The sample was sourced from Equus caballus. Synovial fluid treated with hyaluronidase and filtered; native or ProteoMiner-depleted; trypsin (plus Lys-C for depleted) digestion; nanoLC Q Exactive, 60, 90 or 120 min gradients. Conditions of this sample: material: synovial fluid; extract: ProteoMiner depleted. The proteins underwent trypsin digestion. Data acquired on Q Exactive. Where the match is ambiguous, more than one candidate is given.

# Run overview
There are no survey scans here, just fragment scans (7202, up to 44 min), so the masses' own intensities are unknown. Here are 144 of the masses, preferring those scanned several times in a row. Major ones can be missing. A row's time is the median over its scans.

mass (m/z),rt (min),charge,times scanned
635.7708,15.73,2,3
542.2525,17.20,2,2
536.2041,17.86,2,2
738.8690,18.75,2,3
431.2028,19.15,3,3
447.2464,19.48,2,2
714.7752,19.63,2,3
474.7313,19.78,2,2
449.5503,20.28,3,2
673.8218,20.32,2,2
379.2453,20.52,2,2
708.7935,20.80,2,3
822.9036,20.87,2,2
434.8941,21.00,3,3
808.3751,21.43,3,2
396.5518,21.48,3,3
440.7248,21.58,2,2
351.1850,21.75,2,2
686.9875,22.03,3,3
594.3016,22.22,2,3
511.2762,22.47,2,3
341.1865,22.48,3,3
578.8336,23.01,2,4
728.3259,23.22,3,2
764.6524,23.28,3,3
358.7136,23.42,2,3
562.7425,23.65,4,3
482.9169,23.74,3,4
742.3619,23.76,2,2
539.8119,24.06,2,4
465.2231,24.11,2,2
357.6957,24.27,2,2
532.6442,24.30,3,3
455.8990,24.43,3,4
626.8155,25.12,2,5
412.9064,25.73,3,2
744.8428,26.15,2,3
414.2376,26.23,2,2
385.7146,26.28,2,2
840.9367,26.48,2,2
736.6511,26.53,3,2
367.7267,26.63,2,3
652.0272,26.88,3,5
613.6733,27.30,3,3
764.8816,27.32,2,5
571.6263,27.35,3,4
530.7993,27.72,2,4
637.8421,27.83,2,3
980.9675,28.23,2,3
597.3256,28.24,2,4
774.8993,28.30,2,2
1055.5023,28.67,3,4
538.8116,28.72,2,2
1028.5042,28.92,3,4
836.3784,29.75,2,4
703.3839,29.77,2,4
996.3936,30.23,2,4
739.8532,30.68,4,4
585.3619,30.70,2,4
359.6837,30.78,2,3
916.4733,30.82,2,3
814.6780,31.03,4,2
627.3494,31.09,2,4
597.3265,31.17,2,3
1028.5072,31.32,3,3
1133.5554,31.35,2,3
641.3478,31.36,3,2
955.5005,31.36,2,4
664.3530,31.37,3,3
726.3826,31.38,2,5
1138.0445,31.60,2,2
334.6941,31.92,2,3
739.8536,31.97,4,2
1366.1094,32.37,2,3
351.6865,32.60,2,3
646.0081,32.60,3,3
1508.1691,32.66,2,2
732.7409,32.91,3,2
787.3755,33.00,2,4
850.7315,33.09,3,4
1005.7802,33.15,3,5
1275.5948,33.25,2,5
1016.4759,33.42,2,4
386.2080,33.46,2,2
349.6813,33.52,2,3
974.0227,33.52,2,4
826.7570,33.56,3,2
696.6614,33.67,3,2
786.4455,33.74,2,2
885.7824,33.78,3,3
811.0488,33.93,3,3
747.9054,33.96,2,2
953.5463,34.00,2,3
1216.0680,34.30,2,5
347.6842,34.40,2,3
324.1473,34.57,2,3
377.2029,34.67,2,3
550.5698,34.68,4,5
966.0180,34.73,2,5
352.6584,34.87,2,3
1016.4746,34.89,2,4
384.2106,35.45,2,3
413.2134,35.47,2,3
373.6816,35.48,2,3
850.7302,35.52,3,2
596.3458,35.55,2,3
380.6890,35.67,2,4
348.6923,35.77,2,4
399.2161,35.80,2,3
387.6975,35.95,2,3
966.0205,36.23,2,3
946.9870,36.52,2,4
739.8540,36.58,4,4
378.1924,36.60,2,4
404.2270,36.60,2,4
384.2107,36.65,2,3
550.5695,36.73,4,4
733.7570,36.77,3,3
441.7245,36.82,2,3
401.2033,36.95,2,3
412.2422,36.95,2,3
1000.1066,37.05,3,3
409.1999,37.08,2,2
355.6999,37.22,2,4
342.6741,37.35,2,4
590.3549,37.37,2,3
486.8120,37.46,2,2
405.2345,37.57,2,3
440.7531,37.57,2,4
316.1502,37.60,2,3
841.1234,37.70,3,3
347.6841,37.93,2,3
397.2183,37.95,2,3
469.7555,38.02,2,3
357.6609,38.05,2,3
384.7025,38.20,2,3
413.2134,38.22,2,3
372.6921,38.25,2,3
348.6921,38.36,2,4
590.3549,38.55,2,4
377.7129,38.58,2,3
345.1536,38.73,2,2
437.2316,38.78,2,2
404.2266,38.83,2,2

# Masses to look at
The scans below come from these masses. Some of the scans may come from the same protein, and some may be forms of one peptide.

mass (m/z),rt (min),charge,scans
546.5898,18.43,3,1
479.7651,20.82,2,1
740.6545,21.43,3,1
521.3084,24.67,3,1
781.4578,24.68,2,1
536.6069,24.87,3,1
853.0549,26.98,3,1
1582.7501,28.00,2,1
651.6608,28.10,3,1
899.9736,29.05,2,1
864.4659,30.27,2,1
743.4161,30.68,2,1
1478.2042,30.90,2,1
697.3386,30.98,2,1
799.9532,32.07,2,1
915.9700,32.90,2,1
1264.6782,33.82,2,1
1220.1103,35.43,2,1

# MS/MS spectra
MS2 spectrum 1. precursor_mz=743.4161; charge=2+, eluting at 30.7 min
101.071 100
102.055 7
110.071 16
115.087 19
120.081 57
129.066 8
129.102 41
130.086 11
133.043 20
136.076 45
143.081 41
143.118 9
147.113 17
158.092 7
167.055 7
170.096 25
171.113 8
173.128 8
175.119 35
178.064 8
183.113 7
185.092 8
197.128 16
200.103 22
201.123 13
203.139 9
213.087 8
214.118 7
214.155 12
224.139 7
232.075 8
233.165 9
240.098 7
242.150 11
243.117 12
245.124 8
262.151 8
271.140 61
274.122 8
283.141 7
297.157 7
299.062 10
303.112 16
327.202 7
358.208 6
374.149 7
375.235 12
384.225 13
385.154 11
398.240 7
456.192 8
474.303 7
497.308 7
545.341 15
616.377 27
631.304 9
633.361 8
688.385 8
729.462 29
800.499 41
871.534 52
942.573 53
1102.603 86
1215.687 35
Peak identities:
* 101.071 = imm. Q
* 115.087 = a2
* 133.043 = imm. C(cam)
* 143.081 = b2
* 143.118 = int(AV-CO)
* 158.092 = y1-NH3
* 171.113 = int(AV)
* 173.128 = int(LS-CO)
* 175.119 = y1
* 183.113 = int(LS-H2O)
* 200.103 = int(AQ)
* 201.123 = int(LS)
* 214.118 = int(AAA)
* 214.155 = int(QL-CO)
* 232.075 = int(C(cam)A)
* 242.150 = int(QL)
* 245.124 = y2-NH3
* 262.151 = y2
* 271.140 = b3
* 274.122 = int(LC(cam))
* 303.112 = int(C(cam)AA)
* 327.202 = int(AAAL)
* 358.208 = y3-NH3
* 374.149 = int(C(cam)AAA)
* 375.235 = y3
* 384.225 = b4
* 474.303 = y4
* 545.341 = y5
* 616.377 = y6
* 729.462 = y7
* 800.499 = y8
* 871.534 = y9
* 942.573 = y10
* 1102.603 = y11
* 1215.687 = y12
Top candidate: AAQLC(cam)AAALAAVLSR [confident]
Protein: Hexokinase-3 (HK3, F6Z3G9)

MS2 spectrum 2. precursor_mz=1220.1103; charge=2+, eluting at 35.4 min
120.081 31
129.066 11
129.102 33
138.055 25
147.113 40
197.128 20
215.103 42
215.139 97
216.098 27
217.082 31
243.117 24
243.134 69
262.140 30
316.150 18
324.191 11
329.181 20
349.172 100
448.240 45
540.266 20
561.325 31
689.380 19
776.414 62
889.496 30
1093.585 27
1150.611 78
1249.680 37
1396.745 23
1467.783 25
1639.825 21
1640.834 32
Peak identities:
* 120.081 = imm. F
* 129.066 = int(GA)
* 129.102 = y1-H2O
* 147.113 = y1
* 215.103 = int(VD)
* 215.139 = a2
* 216.098 = int(TN)
* 217.082 = int(DT)
* 243.134 = b2
* 262.140 = y2
* 316.150 = int(VDT)
* 324.191 = b3-H2O
* 329.181 = int(LSQ)
* 349.172 = y3
* 448.240 = y4
* 540.266 = b5-H2O
* 561.325 = y5
* 689.380 = y6
* 776.414 = y7
* 889.496 = y8
* 1093.585 = y10
* 1150.611 = y11
* 1249.680 = y12
* 1396.745 = y13
* 1467.783 = y14
* 1639.825 = y16
* 1640.834 = y16 13C
Top candidate: EIVDTNGAGDAFVGGFLSQLVSDK [confident]
Protein: Adenosine kinase (A0A9R1SKR4)

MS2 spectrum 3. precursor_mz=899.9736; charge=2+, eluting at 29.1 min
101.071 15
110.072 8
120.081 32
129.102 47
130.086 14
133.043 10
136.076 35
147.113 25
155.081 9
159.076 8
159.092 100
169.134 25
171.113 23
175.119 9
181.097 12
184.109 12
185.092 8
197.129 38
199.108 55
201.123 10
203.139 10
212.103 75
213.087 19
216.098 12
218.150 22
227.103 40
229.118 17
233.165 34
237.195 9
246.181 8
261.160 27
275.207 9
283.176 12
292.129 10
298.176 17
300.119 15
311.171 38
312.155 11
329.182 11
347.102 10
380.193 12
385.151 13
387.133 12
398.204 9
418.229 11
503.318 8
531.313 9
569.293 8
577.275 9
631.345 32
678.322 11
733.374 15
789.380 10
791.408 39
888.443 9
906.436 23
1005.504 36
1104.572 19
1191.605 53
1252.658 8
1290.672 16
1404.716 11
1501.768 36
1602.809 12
Peak identities:
* 133.043 = imm. C(cam)
* 169.134 = a2
* 197.129 = b2
* 298.176 = b3
* 311.171 = int(PNV)
* 398.204 = int(PNVS)
* 577.275 = y4
* 678.322 = y5
* 791.408 = y6
* 906.436 = y7
* 1005.504 = y8
* 1104.572 = y9
* 1191.605 = y10
* 1290.672 = y11
* 1404.716 = y12
* 1501.768 = y13
* 1602.809 = y14
Top candidate: VPTPNVSVVDLTC(cam)RLE [confident]
Protein: Glyceraldehyde-3-phosphate dehydrogenase (GAPDH, A0A9L0SCR2)

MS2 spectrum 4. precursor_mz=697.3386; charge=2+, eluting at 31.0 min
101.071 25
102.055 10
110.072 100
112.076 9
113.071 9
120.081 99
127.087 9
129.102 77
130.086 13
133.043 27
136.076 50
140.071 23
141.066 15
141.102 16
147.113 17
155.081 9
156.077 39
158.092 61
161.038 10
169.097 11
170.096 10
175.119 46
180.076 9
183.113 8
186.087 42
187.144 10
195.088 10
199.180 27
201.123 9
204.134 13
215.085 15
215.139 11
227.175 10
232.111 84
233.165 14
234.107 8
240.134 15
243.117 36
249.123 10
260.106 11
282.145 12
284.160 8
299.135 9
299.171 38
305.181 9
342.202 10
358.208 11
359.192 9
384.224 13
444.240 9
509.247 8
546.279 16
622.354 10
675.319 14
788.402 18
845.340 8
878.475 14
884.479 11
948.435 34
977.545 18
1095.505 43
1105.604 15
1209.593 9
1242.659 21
Peak identities:
* 102.055 = imm. E
* 120.081 = imm. F
* 133.043 = imm. C(cam)
* 158.092 = a2
* 175.119 = y1
* 186.087 = b2
* 282.145 = b3-NH3
* 299.171 = b3
* 546.279 = y4
* 675.319 = y5
* 788.402 = y6
* 948.435 = y7
* 1095.505 = y8
Top candidate: NALFC(cam)LENAWR [confident]
Protein: Pregnancy zone protein (LOC100061763, F6REX3)

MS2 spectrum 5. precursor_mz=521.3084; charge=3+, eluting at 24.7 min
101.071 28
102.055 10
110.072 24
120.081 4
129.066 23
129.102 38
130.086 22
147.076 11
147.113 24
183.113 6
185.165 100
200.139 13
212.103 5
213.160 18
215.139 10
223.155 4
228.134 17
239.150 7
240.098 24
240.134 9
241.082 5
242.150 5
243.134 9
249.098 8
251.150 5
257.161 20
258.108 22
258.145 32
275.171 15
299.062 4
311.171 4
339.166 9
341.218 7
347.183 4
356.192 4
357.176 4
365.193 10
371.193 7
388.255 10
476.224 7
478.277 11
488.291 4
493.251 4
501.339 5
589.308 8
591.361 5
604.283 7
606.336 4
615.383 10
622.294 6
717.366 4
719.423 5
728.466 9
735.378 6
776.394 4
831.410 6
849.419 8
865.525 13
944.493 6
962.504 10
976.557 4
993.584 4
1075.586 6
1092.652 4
Peak identities:
* 101.071 = imm. Q
* 102.055 = imm. E
* 110.072 = imm. H
* 129.102 = y1-H2O
* 130.086 = y1-NH3
* 147.113 = y1
* 185.165 = a2
* 213.160 = b2
* 257.161 = y2-H2O
* 258.145 = y2-NH3
* 275.171 = y2
* 339.166 = int(EQV-H2O)
* 341.218 = int(INL)
* 356.192 = int(QVQ)
* 357.176 = int(EQV)
* 365.193 = int(VQH)
* 371.193 = int(IEQ)
* 388.255 = y3
* 478.277 = int(VQHI)
* 493.251 = int(QVQH)
* 501.339 = y4
* 615.383 = y5
* 728.466 = y6
* 865.525 = y7
* 976.557 = y8-NH3
* 993.584 = y8
* 1092.652 = y9
Top candidate: VIEQVQHINLLQK [confident]
Protein: Fibrinogen alpha chain (FGA, A0A3Q2HTG2)

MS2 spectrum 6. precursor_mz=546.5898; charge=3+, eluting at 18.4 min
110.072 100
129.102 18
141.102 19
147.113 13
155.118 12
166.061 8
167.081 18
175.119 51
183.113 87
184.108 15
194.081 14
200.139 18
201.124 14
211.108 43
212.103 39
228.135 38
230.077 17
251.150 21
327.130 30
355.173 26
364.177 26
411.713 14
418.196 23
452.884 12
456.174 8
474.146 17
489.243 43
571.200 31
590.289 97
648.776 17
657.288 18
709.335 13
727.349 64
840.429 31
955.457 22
Peak identities:
* 110.072 = imm. H
* 175.119 = y1
* 184.108 = int(NP-CO)
* 200.139 = a2
* 211.108 = b2-NH3
* 212.103 = int(NP)
* 228.135 = b2
* 230.077 = int(ND)
* 251.150 = int(IH)
* 327.130 = int(PND)
* 355.173 = y6-H2O^2
* 364.177 = y6^2
* 411.713 = y7-H2O^2
* 456.174 = int(PNDE)
* 474.146 = int(NDED)
* 489.243 = y4
* 571.200 = int(PNDED)
* 590.289 = y5
* 648.776 = y11-NH3^2
* 657.288 = y11^2
* 709.335 = y6-H2O
* 727.349 = y6
* 840.429 = y7
* 955.457 = y8
Top candidate: LNPNDEDIHTANER [confident]
Protein: Argininosuccinate lyase (ASL, A0A9L0RJP7)

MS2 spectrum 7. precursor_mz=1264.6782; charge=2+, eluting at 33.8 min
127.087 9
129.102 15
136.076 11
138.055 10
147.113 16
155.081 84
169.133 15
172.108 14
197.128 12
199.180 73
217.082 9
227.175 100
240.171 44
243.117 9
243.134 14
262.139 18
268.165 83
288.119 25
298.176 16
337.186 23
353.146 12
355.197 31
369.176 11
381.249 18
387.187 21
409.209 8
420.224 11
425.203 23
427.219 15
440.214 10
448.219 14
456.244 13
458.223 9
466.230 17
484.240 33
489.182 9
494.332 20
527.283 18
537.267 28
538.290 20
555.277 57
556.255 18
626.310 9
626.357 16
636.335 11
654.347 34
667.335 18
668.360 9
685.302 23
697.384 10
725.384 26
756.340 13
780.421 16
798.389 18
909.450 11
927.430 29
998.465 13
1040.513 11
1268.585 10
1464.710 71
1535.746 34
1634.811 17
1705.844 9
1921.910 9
Peak identities:
* 129.102 = y1-H2O
* 136.076 = imm. Y
* 147.113 = y1
* 199.180 = a2
* 227.175 = b2
* 262.139 = y2
* 268.165 = int(IPG)
* 288.119 = int(SEA)
* 298.176 = int(PVT)
* 355.197 = int(PGIS)
* 381.249 = int(LIPG)
* 387.187 = int(GISE)
* 425.203 = y3
* 427.219 = int(PVTE)
* 484.240 = int(PGISE)
* 489.182 = int(TEEE)
* 494.332 = b5
* 538.290 = y4
* 555.277 = int(PGISEA)
* 667.335 = y5
* 685.302 = int(PVTEEE)
* 780.421 = y6
* 909.450 = y7
* 1268.585 = y10
* 1464.710 = y12
* 1535.746 = y13
* 1634.811 = y14
* 1705.844 = y15
* 1921.910 = y17
Top candidate: ILIPGISEAVAPVTEEELELYDK [confident]
Protein: Cytosolic non-specific dipeptidase (CNDP2, F7B5P1)

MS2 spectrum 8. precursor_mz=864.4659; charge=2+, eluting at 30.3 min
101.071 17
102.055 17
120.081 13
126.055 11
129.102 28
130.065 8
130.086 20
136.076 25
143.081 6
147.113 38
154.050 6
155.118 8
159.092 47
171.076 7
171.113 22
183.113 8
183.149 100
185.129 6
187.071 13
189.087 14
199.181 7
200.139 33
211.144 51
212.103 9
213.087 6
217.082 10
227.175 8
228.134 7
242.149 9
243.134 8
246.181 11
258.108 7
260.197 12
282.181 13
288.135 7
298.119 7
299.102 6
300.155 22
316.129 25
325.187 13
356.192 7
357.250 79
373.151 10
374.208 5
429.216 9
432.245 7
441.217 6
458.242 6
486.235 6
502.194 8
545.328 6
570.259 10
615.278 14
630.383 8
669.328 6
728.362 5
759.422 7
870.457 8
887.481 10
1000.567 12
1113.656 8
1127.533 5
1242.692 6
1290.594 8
Peak identities:
* 101.071 = imm. Q
* 102.055 = imm. E
* 129.102 = y1-H2O
* 130.086 = y1-NH3
* 147.113 = y1
* 159.092 = imm. W
* 171.113 = b2
* 260.197 = y2
* 300.155 = b3
* 357.250 = y3
* 373.151 = int(GEW)
* 429.216 = int(WEL)
* 458.242 = a4
* 486.235 = b4
* 502.194 = int(GEWE)
* 615.278 = b5
* 630.383 = y6
* 728.362 = b6
* 759.422 = y7
* 870.457 = y8-NH3
* 887.481 = y8
* 1000.567 = y9
* 1113.656 = y10
* 1242.692 = y11
Top candidate: IGEWELIQESSVPLK [confident]
Protein: Ubiquitin carboxyl-terminal hydrolase (USP5, A0A9L0TL35)

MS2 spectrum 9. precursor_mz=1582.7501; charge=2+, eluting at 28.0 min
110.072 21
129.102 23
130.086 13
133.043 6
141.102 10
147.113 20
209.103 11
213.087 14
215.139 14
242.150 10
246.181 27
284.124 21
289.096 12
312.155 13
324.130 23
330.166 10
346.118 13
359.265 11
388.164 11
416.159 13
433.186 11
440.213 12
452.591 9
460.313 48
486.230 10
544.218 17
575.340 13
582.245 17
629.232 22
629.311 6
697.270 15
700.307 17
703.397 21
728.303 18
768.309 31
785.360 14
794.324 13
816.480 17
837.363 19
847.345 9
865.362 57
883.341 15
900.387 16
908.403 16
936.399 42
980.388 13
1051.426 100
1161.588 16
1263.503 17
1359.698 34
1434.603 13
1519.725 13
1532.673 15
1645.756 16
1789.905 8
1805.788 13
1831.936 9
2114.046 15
Peak identities:
* 110.072 = imm. H
* 129.102 = y1-H2O
* 130.086 = y1-NH3
* 133.043 = imm. C(cam)
* 141.102 = a2
* 147.113 = y1
* 209.103 = int(HA)
* 213.087 = int(PD)
* 215.139 = int(TL)
* 242.150 = int(QL)
* 246.181 = y2
* 284.124 = b3
* 289.096 = int(C(cam)Q)
* 312.155 = int(DTL-H2O)
* 324.130 = int(HAD)
* 330.166 = int(DTL)
* 346.118 = int(GC(cam)Q)
* 359.265 = y3
* 416.159 = int(C(cam)PTG)
* 460.313 = y4
* 544.218 = int(PTGC(cam)Q)
* 575.340 = y5
* 629.232 = b7
* 700.307 = a8
* 703.397 = y6
* 728.303 = b8
* 816.480 = y7
* 837.363 = a9
* 847.345 = b9-H2O
* 865.362 = b9
* 908.403 = a10
* 936.399 = b10
* 1051.426 = b11
* 1161.588 = y10
* 1263.503 = b13
* 1359.698 = y12
* 1519.725 = y13
* 1532.673 = b16
* 1645.756 = b17
* 1805.788 = b18
* 2114.046 = y19
Top candidate: APDAGGC(cam)VHADPDLGVLC(cam)PTGC(cam)QLQDTLVK [confident]
Protein: Fibrinogen beta chain (FGB, F6PH38)

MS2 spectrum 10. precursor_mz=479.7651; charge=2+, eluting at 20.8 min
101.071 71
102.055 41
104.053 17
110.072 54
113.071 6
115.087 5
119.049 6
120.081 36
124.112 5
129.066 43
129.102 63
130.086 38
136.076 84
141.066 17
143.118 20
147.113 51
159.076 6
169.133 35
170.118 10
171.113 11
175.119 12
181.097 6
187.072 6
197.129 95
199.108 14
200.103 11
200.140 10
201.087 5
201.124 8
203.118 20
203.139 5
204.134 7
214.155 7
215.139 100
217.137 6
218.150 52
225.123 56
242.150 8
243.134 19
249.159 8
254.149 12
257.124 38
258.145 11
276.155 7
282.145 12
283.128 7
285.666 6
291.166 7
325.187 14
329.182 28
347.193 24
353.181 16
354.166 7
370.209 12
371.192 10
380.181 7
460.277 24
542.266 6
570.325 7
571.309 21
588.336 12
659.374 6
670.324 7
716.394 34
Peak identities:
* 101.071 = imm. Q
* 102.055 = a1
* 129.066 = int(GA)
* 129.102 = y1-H2O
* 130.086 = y1-NH3
* 143.118 = int(LG-CO)
* 147.113 = y1
* 171.113 = int(LG)
* 200.103 = int(AQ)
* 200.140 = y2-H2O
* 201.087 = int(EA)
* 201.124 = y2-NH3
* 214.155 = int(QL-CO)
* 215.139 = a2
* 218.150 = y2
* 225.123 = b2-H2O
* 242.150 = int(QL)
* 243.134 = b2
* 257.124 = int(GAQ)
* 282.145 = b3-H2O
* 285.666 = y5-H2O^2
* 329.182 = y3-H2O
* 347.193 = y3
* 353.181 = b4-H2O
* 370.209 = int(LGAQ)
* 371.192 = b4
* 460.277 = y4
* 570.325 = y5-H2O
* 571.309 = y5-NH3
* 588.336 = y5
* 659.374 = y6
* 716.394 = y7
Top candidate: ELGAQLEAK [confident]
Protein: Guanylate binding protein 1 (GBP1, F7D8W6)

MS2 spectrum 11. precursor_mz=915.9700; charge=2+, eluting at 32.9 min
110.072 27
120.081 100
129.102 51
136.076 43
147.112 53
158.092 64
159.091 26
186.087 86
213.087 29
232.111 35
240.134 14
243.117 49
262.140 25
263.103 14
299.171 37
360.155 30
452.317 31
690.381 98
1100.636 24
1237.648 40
Peak identities:
* 120.081 = imm. F
* 129.102 = y1-H2O
* 147.112 = y1
* 158.092 = a2
* 186.087 = b2
* 213.087 = int(PD)
* 263.103 = int(DF)
* 299.171 = b3
* 360.155 = int(PDF)
* 690.381 = y6
* 1100.636 = y10
Top candidate: NAIGMDEPLSLPDFLAK [fairly confident]
Protein: Adenosine deaminase (ADA, A0A9L0SKI6)

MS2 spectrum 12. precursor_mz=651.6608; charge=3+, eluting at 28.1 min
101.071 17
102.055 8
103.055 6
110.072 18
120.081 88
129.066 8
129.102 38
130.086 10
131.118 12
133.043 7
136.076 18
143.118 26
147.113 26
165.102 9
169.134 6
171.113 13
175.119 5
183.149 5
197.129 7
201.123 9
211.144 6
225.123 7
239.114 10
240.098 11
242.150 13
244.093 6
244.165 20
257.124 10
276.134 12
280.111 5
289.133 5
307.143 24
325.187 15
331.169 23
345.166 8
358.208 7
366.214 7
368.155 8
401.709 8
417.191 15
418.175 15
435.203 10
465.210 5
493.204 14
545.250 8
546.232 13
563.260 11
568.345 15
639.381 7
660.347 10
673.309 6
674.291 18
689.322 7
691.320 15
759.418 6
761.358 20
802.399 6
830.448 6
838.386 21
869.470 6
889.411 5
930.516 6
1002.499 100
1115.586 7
Peak identities:
* 101.071 = imm. Q
* 120.081 = imm. F
* 129.066 = int(AG)
* 129.102 = y1-H2O
* 130.086 = y1-NH3
* 133.043 = imm. C(cam)
* 143.118 = int(VA-CO)
* 147.113 = y1
* 171.113 = int(VA)
* 225.123 = b2-NH3
* 242.150 = b2
* 244.093 = int(AGD)
* 257.124 = int(QQ)
* 276.134 = int(QF)
* 289.133 = y2-H2O
* 307.143 = y2
* 417.191 = y3-H2O
* 418.175 = y3-NH3
* 435.203 = y3
* 545.250 = y4-H2O
* 546.232 = y4-NH3
* 563.260 = y4
* 660.347 = b5
* 674.291 = y5-NH3
* 691.320 = y5
* 759.418 = b6
* 830.448 = b7
* 838.386 = y6
* 869.470 = b8-H2O
* 1002.499 = b9
* 1115.586 = b10
Top candidate: LQFRDVAGDIFQQQC(cam)K [confident]
Protein: Glucose-6-phosphate 1-dehydrogenase (G6PD, F7DMG5)

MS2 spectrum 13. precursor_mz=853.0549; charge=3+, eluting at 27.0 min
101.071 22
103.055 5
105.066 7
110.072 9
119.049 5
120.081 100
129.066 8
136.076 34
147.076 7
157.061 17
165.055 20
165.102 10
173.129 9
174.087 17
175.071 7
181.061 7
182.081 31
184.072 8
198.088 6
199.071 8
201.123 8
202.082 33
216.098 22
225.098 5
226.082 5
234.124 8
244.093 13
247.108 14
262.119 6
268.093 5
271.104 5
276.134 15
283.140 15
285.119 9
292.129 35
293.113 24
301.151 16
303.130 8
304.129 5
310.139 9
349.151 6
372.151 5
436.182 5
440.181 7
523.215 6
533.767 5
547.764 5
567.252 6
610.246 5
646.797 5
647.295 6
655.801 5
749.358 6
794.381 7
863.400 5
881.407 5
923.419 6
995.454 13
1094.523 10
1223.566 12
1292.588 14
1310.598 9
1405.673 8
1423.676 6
Peak identities:
* 101.071 = imm. Q
* 110.072 = imm. H
* 120.081 = imm. F
* 136.076 = imm. Y
* 147.076 = int(SS-CO)
* 157.061 = int(SS-H2O)
* 173.129 = int(LS-CO)
* 174.087 = a2
* 175.071 = int(SS)
* 182.081 = y1
* 184.072 = b2-H2O
* 198.088 = int(SQ-H2O)
* 201.123 = int(LS)
* 202.082 = b2
* 216.098 = int(SQ)
* 225.098 = int(SH)
* 226.082 = int(NE-H2O)
* 234.124 = int(NF-CO)
* 244.093 = int(NE)
* 262.119 = int(NF)
* 276.134 = int(FQ)
* 283.140 = b3-H2O
* 285.119 = int(SQS-H2O)
* 292.129 = y2-H2O
* 293.113 = y2-NH3
* 301.151 = b3
* 303.130 = int(SQS)
* 310.139 = y2
* 349.151 = int(SNF)
* 436.182 = int(SSNF)
* 440.181 = y3-NH3
* 547.764 = b10^2
* 646.797 = b12-H2O^2
* 647.295 = b12-NH3^2
* 655.801 = b12^2
* 863.400 = b16^2
* 881.407 = b8
* 995.454 = b9
* 1094.523 = b10
* 1223.566 = b11
* 1292.588 = b12-H2O
* 1310.598 = b12
* 1405.673 = b13-H2O
* 1423.676 = b13
Top candidate: NSVNELSHNVESISQSSSSNFQY [confident]
Protein: Fibrinogen beta chain (FGB, F6PH38)

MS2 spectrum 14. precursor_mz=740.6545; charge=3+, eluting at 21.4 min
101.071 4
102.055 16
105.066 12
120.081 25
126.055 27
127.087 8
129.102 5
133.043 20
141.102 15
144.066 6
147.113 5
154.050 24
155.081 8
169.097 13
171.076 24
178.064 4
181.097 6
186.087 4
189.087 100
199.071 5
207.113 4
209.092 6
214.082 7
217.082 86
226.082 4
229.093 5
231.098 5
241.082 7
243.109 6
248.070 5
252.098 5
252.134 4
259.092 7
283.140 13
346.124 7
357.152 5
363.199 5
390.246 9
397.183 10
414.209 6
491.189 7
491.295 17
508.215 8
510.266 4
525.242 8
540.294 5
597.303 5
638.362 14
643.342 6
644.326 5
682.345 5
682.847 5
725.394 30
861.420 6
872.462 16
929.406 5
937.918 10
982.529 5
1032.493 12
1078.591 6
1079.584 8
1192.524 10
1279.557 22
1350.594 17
Peak identities:
* 101.071 = imm. Q
* 102.055 = imm. E
* 120.081 = imm. F
* 129.102 = y1-H2O
* 133.043 = imm. C(cam)
* 141.102 = int(PA-CO)
* 147.113 = y1
* 169.097 = int(PA)
* 186.087 = int(AN)
* 189.087 = a2
* 199.071 = b2-H2O
* 217.082 = b2
* 229.093 = int(NN)
* 231.098 = int(EE-CO)
* 241.082 = int(EE-H2O)
* 243.109 = int(NQ)
* 248.070 = int(SC(cam))
* 259.092 = int(EE)
* 283.140 = int(PAN)
* 346.124 = b3
* 357.152 = int(NNQ)
* 363.199 = y6^2
* 390.246 = y3
* 397.183 = int(PANN)
* 491.295 = y4
* 525.242 = int(PANNQ)
* 638.362 = y5
* 725.394 = y6
* 872.462 = y7
* 929.406 = y16-NH3^2
* 937.918 = y16^2
* 1032.493 = y8
* 1192.524 = y9
* 1279.557 = y10
* 1350.594 = y11
Top candidate: SEEPANNQASC(cam)C(cam)FSFTSRK [confident]
Protein: C-C motif chemokine (F6RLX6)

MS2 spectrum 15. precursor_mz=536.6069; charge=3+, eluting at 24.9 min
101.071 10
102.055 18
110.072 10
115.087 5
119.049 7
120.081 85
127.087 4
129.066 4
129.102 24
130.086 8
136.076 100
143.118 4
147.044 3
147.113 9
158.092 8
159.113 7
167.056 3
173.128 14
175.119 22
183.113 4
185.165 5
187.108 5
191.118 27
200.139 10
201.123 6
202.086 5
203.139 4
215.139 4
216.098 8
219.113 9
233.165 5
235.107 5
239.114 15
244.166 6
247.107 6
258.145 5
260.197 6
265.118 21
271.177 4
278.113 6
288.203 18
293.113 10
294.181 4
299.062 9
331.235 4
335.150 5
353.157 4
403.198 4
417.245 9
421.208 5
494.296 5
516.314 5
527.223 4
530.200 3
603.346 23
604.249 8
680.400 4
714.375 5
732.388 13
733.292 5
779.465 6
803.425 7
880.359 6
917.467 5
Peak identities:
* 101.071 = imm. Q
* 102.055 = imm. E
* 120.081 = imm. F
* 158.092 = y1-NH3
* 175.119 = y1
* 191.118 = a2
* 219.113 = b2
* 258.145 = int(SGL)
* 271.177 = y2-NH3
* 288.203 = y2
* 417.245 = y3
* 516.314 = y4
* 603.346 = y5
* 714.375 = y6-H2O
* 732.388 = y6
* 803.425 = y7
* 917.467 = y8
Top candidate: AFSGLSQNAESVELR [confident]
Protein: Thrombospondin-4 (THBS4, F7E0P3)
Probable co-eluting peptide: YEVSVYALK, charge 2, m/z 536.29; its peaks: y1 147.113, y2 260.197, b2 293.113, y3 331.235, y4 494.296, y6 680.400, y7 779.465

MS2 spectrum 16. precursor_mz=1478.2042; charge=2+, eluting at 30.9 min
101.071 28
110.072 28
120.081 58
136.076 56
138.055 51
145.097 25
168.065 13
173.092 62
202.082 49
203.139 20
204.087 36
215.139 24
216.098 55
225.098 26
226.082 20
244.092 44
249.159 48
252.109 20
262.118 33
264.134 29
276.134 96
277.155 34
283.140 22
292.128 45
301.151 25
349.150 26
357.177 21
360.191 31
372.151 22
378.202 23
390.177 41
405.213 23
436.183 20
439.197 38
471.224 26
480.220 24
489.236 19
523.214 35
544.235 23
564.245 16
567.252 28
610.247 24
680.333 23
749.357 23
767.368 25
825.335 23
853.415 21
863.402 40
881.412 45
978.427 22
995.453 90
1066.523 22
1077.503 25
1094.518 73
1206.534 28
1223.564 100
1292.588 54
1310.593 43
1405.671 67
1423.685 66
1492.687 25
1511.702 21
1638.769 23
Compared with scan 13, this peptide measures about 398.25 Da heavier. Recurring here: scan 13's b3, b8, b9, b10, b11, b12, b13 and b16^2.
Peak identities:
* 101.071 = imm. Q
* 110.072 = imm. H
* 120.081 = imm. F
* 136.076 = imm. Y
* 145.097 = int(TA-CO)
* 173.092 = int(TA)
* 202.082 = b2
* 203.139 = y2
* 215.139 = int(IT)
* 216.098 = int(SQ)
* 225.098 = int(SH)
* 226.082 = int(NE-H2O)
* 244.092 = int(NE)
* 249.159 = int(YI-CO)
* 252.109 = int(HN)
* 262.118 = int(NF)
* 264.134 = int(QY-CO)
* 276.134 = int(FQ)
* 277.155 = int(YI)
* 283.140 = b3-H2O
* 292.128 = int(QY)
* 301.151 = b3
* 349.150 = int(SNF)
* 357.177 = int(NEL)
* 360.191 = int(YIT-H2O)
* 378.202 = int(YIT)
* 390.177 = int(NFQ)
* 405.213 = int(QYI)
* 436.183 = int(SSNF)
* 439.197 = int(FQY)
* 480.220 = int(HNVE)
* 544.235 = b5
* 853.415 = a8
* 863.402 = b16^2
* 881.412 = b8
* 978.427 = b9-NH3
* 995.453 = b9
* 1066.523 = a10
* 1077.503 = b10-NH3
* 1094.518 = b10
* 1206.534 = b11-NH3
* 1223.564 = b11
* 1292.588 = b12-H2O
* 1310.593 = b12
* 1405.671 = b13-H2O
* 1423.685 = b13
* 1638.769 = b15
Top candidate: NSVNELSHNVESISQSSSSNFQYITAL [fairly confident]
Protein: Fibrinogen beta chain (FGB, F6PH38)

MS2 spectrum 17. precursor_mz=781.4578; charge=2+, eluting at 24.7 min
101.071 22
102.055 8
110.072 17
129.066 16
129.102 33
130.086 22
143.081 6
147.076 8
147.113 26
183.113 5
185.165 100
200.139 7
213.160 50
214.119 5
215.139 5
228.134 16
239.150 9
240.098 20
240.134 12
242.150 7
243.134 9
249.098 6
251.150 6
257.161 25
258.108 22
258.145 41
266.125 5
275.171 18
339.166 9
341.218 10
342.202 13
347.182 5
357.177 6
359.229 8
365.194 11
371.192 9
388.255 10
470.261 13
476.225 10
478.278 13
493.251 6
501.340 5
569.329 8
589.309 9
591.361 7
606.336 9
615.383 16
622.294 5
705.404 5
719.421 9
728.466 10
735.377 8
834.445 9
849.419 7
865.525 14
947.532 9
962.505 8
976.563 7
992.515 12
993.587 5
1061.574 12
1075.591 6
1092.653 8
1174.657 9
Same neutral mass as scan 5, in a different charge state and at about the same time. The peaks in common include that scan's y2, y3, y4, y5, y6, y7, y8 and y9.
Peak identities:
* 101.071 = imm. Q
* 102.055 = imm. E
* 110.072 = imm. H
* 129.102 = y1-H2O
* 130.086 = y1-NH3
* 147.113 = y1
* 185.165 = a2
* 200.139 = int(QV-CO)
* 213.160 = b2
* 215.139 = int(IE-CO)
* 228.134 = int(QV)
* 240.098 = int(EQ-H2O)
* 242.150 = int(LQ)
* 243.134 = int(IE)
* 251.150 = int(HI)
* 257.161 = y2-H2O
* 258.108 = int(EQ)
* 258.145 = y2-NH3
* 266.125 = int(QH)
* 275.171 = y2
* 339.166 = int(EQV-H2O)
* 341.218 = int(INL)
* 342.202 = b3
* 357.177 = int(EQV)
* 365.194 = int(VQH)
* 371.192 = int(IEQ)
* 388.255 = y3
* 470.261 = b4
* 478.278 = int(VQHI)
* 493.251 = int(QVQH)
* 501.340 = y4
* 569.329 = b5
* 615.383 = y5
* 728.466 = y6
* 834.445 = b7
* 865.525 = y7
* 947.532 = b8
* 976.563 = y8-NH3
* 993.587 = y8
* 1061.574 = b9
* 1092.653 = y9
* 1174.657 = b10
Top candidate: VIEQVQHINLLQK [confident]
Protein: Fibrinogen alpha chain (FGA, A0A3Q2HTG2)

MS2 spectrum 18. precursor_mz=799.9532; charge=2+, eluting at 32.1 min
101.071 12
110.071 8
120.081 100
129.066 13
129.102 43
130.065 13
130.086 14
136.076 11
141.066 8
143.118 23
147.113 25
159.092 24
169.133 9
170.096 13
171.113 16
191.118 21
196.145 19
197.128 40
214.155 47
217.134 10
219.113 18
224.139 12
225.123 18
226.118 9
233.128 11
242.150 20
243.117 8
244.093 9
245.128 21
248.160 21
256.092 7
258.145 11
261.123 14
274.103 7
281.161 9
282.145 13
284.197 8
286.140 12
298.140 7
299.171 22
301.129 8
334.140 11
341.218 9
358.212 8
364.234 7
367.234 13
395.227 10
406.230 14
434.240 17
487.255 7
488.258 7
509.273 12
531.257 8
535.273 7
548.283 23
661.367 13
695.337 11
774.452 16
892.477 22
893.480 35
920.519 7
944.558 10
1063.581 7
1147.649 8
Peak identities:
* 101.071 = a1
* 129.102 = y1-H2O
* 130.086 = y1-NH3
* 147.113 = y1
* 159.092 = imm. W
* 214.155 = a2
* 224.139 = b2-H2O
* 225.123 = b2-NH3
* 242.150 = b2
* 248.160 = y2
* 281.161 = b3-H2O
* 282.145 = b3-NH3
* 284.197 = int(LGL)
* 286.140 = int(GLD)
* 299.171 = b3
* 341.218 = int(LLN)
* 395.227 = b4-NH3
* 434.240 = y3
* 509.273 = b5-H2O
* 531.257 = y4-NH3
* 548.283 = y4
* 661.367 = y5
* 695.337 = b7-NH3
* 774.452 = y6
* 920.519 = b9-H2O
* 944.558 = y8
* 1147.649 = b11-H2O
Top candidate: QLGLDQGILLNWTK [confident]
Protein: Hexokinase-3 (HK3, F6Z3G9)

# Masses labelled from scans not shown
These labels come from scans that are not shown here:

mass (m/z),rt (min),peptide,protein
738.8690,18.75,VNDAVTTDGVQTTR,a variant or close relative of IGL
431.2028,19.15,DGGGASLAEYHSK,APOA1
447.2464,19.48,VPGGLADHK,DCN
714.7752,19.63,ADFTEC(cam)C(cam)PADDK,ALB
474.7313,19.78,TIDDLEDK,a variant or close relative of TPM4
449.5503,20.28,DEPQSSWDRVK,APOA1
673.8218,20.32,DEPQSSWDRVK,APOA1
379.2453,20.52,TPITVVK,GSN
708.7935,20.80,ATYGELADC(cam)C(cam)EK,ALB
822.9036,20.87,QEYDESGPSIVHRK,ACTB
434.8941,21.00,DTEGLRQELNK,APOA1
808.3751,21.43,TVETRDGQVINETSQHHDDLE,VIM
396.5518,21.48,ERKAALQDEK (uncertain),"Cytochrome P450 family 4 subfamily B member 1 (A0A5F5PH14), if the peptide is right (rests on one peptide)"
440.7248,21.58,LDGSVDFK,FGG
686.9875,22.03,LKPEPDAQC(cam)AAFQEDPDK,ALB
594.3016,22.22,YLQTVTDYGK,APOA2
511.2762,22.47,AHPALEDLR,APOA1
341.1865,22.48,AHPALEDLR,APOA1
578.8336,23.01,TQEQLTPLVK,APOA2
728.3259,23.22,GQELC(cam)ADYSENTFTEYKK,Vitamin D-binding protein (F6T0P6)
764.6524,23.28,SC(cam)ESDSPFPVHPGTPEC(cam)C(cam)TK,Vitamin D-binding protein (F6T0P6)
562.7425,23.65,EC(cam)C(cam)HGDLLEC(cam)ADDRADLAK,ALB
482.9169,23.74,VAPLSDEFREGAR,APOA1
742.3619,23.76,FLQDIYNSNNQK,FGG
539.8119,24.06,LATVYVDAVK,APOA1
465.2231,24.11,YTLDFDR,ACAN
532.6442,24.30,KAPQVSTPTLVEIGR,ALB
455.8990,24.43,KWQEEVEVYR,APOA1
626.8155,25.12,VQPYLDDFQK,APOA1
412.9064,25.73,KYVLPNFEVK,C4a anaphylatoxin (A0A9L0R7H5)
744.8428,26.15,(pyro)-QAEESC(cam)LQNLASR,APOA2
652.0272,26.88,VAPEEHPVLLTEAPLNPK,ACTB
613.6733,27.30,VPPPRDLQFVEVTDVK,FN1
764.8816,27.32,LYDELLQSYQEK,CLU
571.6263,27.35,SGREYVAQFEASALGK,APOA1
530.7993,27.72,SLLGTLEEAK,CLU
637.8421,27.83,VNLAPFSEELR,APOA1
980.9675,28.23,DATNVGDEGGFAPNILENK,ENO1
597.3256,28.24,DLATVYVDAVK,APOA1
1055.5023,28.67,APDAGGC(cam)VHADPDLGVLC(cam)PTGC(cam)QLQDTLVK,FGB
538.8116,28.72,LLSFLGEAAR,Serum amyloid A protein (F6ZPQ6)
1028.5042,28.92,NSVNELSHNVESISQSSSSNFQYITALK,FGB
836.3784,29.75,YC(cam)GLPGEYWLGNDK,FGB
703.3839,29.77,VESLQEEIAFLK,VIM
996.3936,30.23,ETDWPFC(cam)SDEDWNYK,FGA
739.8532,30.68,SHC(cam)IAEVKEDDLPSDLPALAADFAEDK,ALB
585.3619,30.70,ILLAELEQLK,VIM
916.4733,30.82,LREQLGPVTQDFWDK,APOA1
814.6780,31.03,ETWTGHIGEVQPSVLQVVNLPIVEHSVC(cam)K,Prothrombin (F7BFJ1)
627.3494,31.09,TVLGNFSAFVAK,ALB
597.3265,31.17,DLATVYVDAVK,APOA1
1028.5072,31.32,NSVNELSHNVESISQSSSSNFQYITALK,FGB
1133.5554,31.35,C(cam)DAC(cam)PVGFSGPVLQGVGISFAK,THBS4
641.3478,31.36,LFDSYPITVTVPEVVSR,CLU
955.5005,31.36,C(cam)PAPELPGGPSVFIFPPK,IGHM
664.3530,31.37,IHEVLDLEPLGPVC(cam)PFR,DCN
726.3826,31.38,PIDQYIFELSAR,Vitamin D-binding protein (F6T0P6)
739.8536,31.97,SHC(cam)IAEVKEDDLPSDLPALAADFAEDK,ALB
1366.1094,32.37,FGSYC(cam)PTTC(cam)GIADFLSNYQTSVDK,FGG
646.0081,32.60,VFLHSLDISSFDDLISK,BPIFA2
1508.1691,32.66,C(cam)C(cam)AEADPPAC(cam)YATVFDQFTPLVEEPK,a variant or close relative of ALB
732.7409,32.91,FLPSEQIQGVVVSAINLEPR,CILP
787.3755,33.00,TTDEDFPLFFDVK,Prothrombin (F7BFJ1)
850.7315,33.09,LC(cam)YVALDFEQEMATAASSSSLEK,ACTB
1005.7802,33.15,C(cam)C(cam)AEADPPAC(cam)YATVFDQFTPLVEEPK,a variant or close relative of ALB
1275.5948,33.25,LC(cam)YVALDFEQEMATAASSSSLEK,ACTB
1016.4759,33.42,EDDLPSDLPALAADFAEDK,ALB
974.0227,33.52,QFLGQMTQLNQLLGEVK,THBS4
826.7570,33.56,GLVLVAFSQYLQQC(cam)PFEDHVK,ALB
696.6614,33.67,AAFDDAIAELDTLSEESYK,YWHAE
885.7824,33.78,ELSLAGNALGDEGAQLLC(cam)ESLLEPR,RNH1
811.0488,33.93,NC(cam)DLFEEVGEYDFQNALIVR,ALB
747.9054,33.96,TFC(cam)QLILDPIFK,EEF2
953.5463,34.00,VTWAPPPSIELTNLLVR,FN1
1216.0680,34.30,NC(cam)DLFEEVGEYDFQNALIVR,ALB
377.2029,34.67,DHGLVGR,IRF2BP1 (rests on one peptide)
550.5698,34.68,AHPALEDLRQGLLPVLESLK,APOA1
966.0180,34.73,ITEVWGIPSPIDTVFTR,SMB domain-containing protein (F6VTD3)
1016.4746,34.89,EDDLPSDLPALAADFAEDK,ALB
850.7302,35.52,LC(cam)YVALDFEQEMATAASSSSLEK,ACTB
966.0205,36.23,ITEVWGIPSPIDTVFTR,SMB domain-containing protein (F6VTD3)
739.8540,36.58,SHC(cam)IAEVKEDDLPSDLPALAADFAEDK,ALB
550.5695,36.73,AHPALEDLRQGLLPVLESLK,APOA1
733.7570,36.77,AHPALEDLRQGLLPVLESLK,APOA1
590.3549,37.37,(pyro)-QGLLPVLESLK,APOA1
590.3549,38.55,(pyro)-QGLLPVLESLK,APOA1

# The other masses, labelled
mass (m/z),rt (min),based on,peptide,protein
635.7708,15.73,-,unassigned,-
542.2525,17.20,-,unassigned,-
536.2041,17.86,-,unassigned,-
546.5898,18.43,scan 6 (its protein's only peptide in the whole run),LNPNDEDIHTANER,ASL (rests on one peptide)
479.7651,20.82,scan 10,ELGAQLEAK,GBP1
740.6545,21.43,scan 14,SEEPANNQASC(cam)C(cam)FSFTSRK,C-C motif chemokine (F6RLX6)
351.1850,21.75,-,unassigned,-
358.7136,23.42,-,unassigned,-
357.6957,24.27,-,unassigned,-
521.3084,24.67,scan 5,VIEQVQHINLLQK,FGA
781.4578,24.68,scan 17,VIEQVQHINLLQK,FGA
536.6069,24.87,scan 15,AFSGLSQNAESVELR,THBS4
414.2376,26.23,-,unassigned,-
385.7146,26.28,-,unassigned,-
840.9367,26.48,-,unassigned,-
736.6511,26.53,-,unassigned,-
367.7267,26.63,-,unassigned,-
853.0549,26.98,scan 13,NSVNELSHNVESISQSSSSNFQY,FGB
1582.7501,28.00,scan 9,APDAGGC(cam)VHADPDLGVLC(cam)PTGC(cam)QLQDTLVK,FGB
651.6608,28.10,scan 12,LQFRDVAGDIFQQQC(cam)K,G6PD
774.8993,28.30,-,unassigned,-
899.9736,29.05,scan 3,VPTPNVSVVDLTC(cam)RLE,GAPDH
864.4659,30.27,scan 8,IGEWELIQESSVPLK,USP5
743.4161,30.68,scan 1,AAQLC(cam)AAALAAVLSR,HK3
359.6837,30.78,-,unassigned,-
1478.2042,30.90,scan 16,NSVNELSHNVESISQSSSSNFQYITAL,FGB
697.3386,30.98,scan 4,NALFC(cam)LENAWR,Pregnancy zone protein (F6REX3)
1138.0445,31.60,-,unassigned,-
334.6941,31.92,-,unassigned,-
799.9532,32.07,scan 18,QLGLDQGILLNWTK,HK3
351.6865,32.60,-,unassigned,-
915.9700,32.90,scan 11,NAIGMDEPLSLPDFLAK,ADA
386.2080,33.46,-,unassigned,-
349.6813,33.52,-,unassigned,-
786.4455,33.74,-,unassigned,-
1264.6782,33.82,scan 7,ILIPGISEAVAPVTEEELELYDK,CNDP2
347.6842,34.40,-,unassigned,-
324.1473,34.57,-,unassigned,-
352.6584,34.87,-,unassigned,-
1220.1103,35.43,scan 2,EIVDTNGAGDAFVGGFLSQLVSDK,Adenosine kinase (A0A9R1SKR4)
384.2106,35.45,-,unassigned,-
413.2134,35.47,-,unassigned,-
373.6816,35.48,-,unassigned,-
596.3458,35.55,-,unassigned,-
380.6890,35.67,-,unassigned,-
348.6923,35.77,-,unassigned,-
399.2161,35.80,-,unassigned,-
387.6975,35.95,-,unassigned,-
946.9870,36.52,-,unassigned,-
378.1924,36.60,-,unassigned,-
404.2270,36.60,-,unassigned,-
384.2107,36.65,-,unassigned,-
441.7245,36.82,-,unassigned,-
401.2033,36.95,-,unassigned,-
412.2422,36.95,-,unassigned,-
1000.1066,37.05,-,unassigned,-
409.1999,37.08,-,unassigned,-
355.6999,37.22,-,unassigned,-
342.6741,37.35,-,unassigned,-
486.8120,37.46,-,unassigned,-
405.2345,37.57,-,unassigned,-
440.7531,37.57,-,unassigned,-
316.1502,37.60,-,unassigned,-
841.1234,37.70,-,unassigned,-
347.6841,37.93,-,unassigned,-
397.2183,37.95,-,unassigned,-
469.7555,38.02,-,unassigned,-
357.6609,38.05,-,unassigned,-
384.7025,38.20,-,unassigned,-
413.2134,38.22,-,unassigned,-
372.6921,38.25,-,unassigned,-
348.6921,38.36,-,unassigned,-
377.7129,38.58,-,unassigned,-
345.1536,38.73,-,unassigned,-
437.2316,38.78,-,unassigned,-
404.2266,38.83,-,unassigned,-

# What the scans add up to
- Scans 1 and 18: 2 peptides of Hexokinase-3 (HK3, F6Z3G9). These scans cover residues 395-409 and 615-628 of its 924 residues.
- Scans 9, 13 and 16: 3 peptides of Fibrinogen beta chain (FGB, F6PH38). These scans cover residues 93-122 and 129-155 of its 495 residues.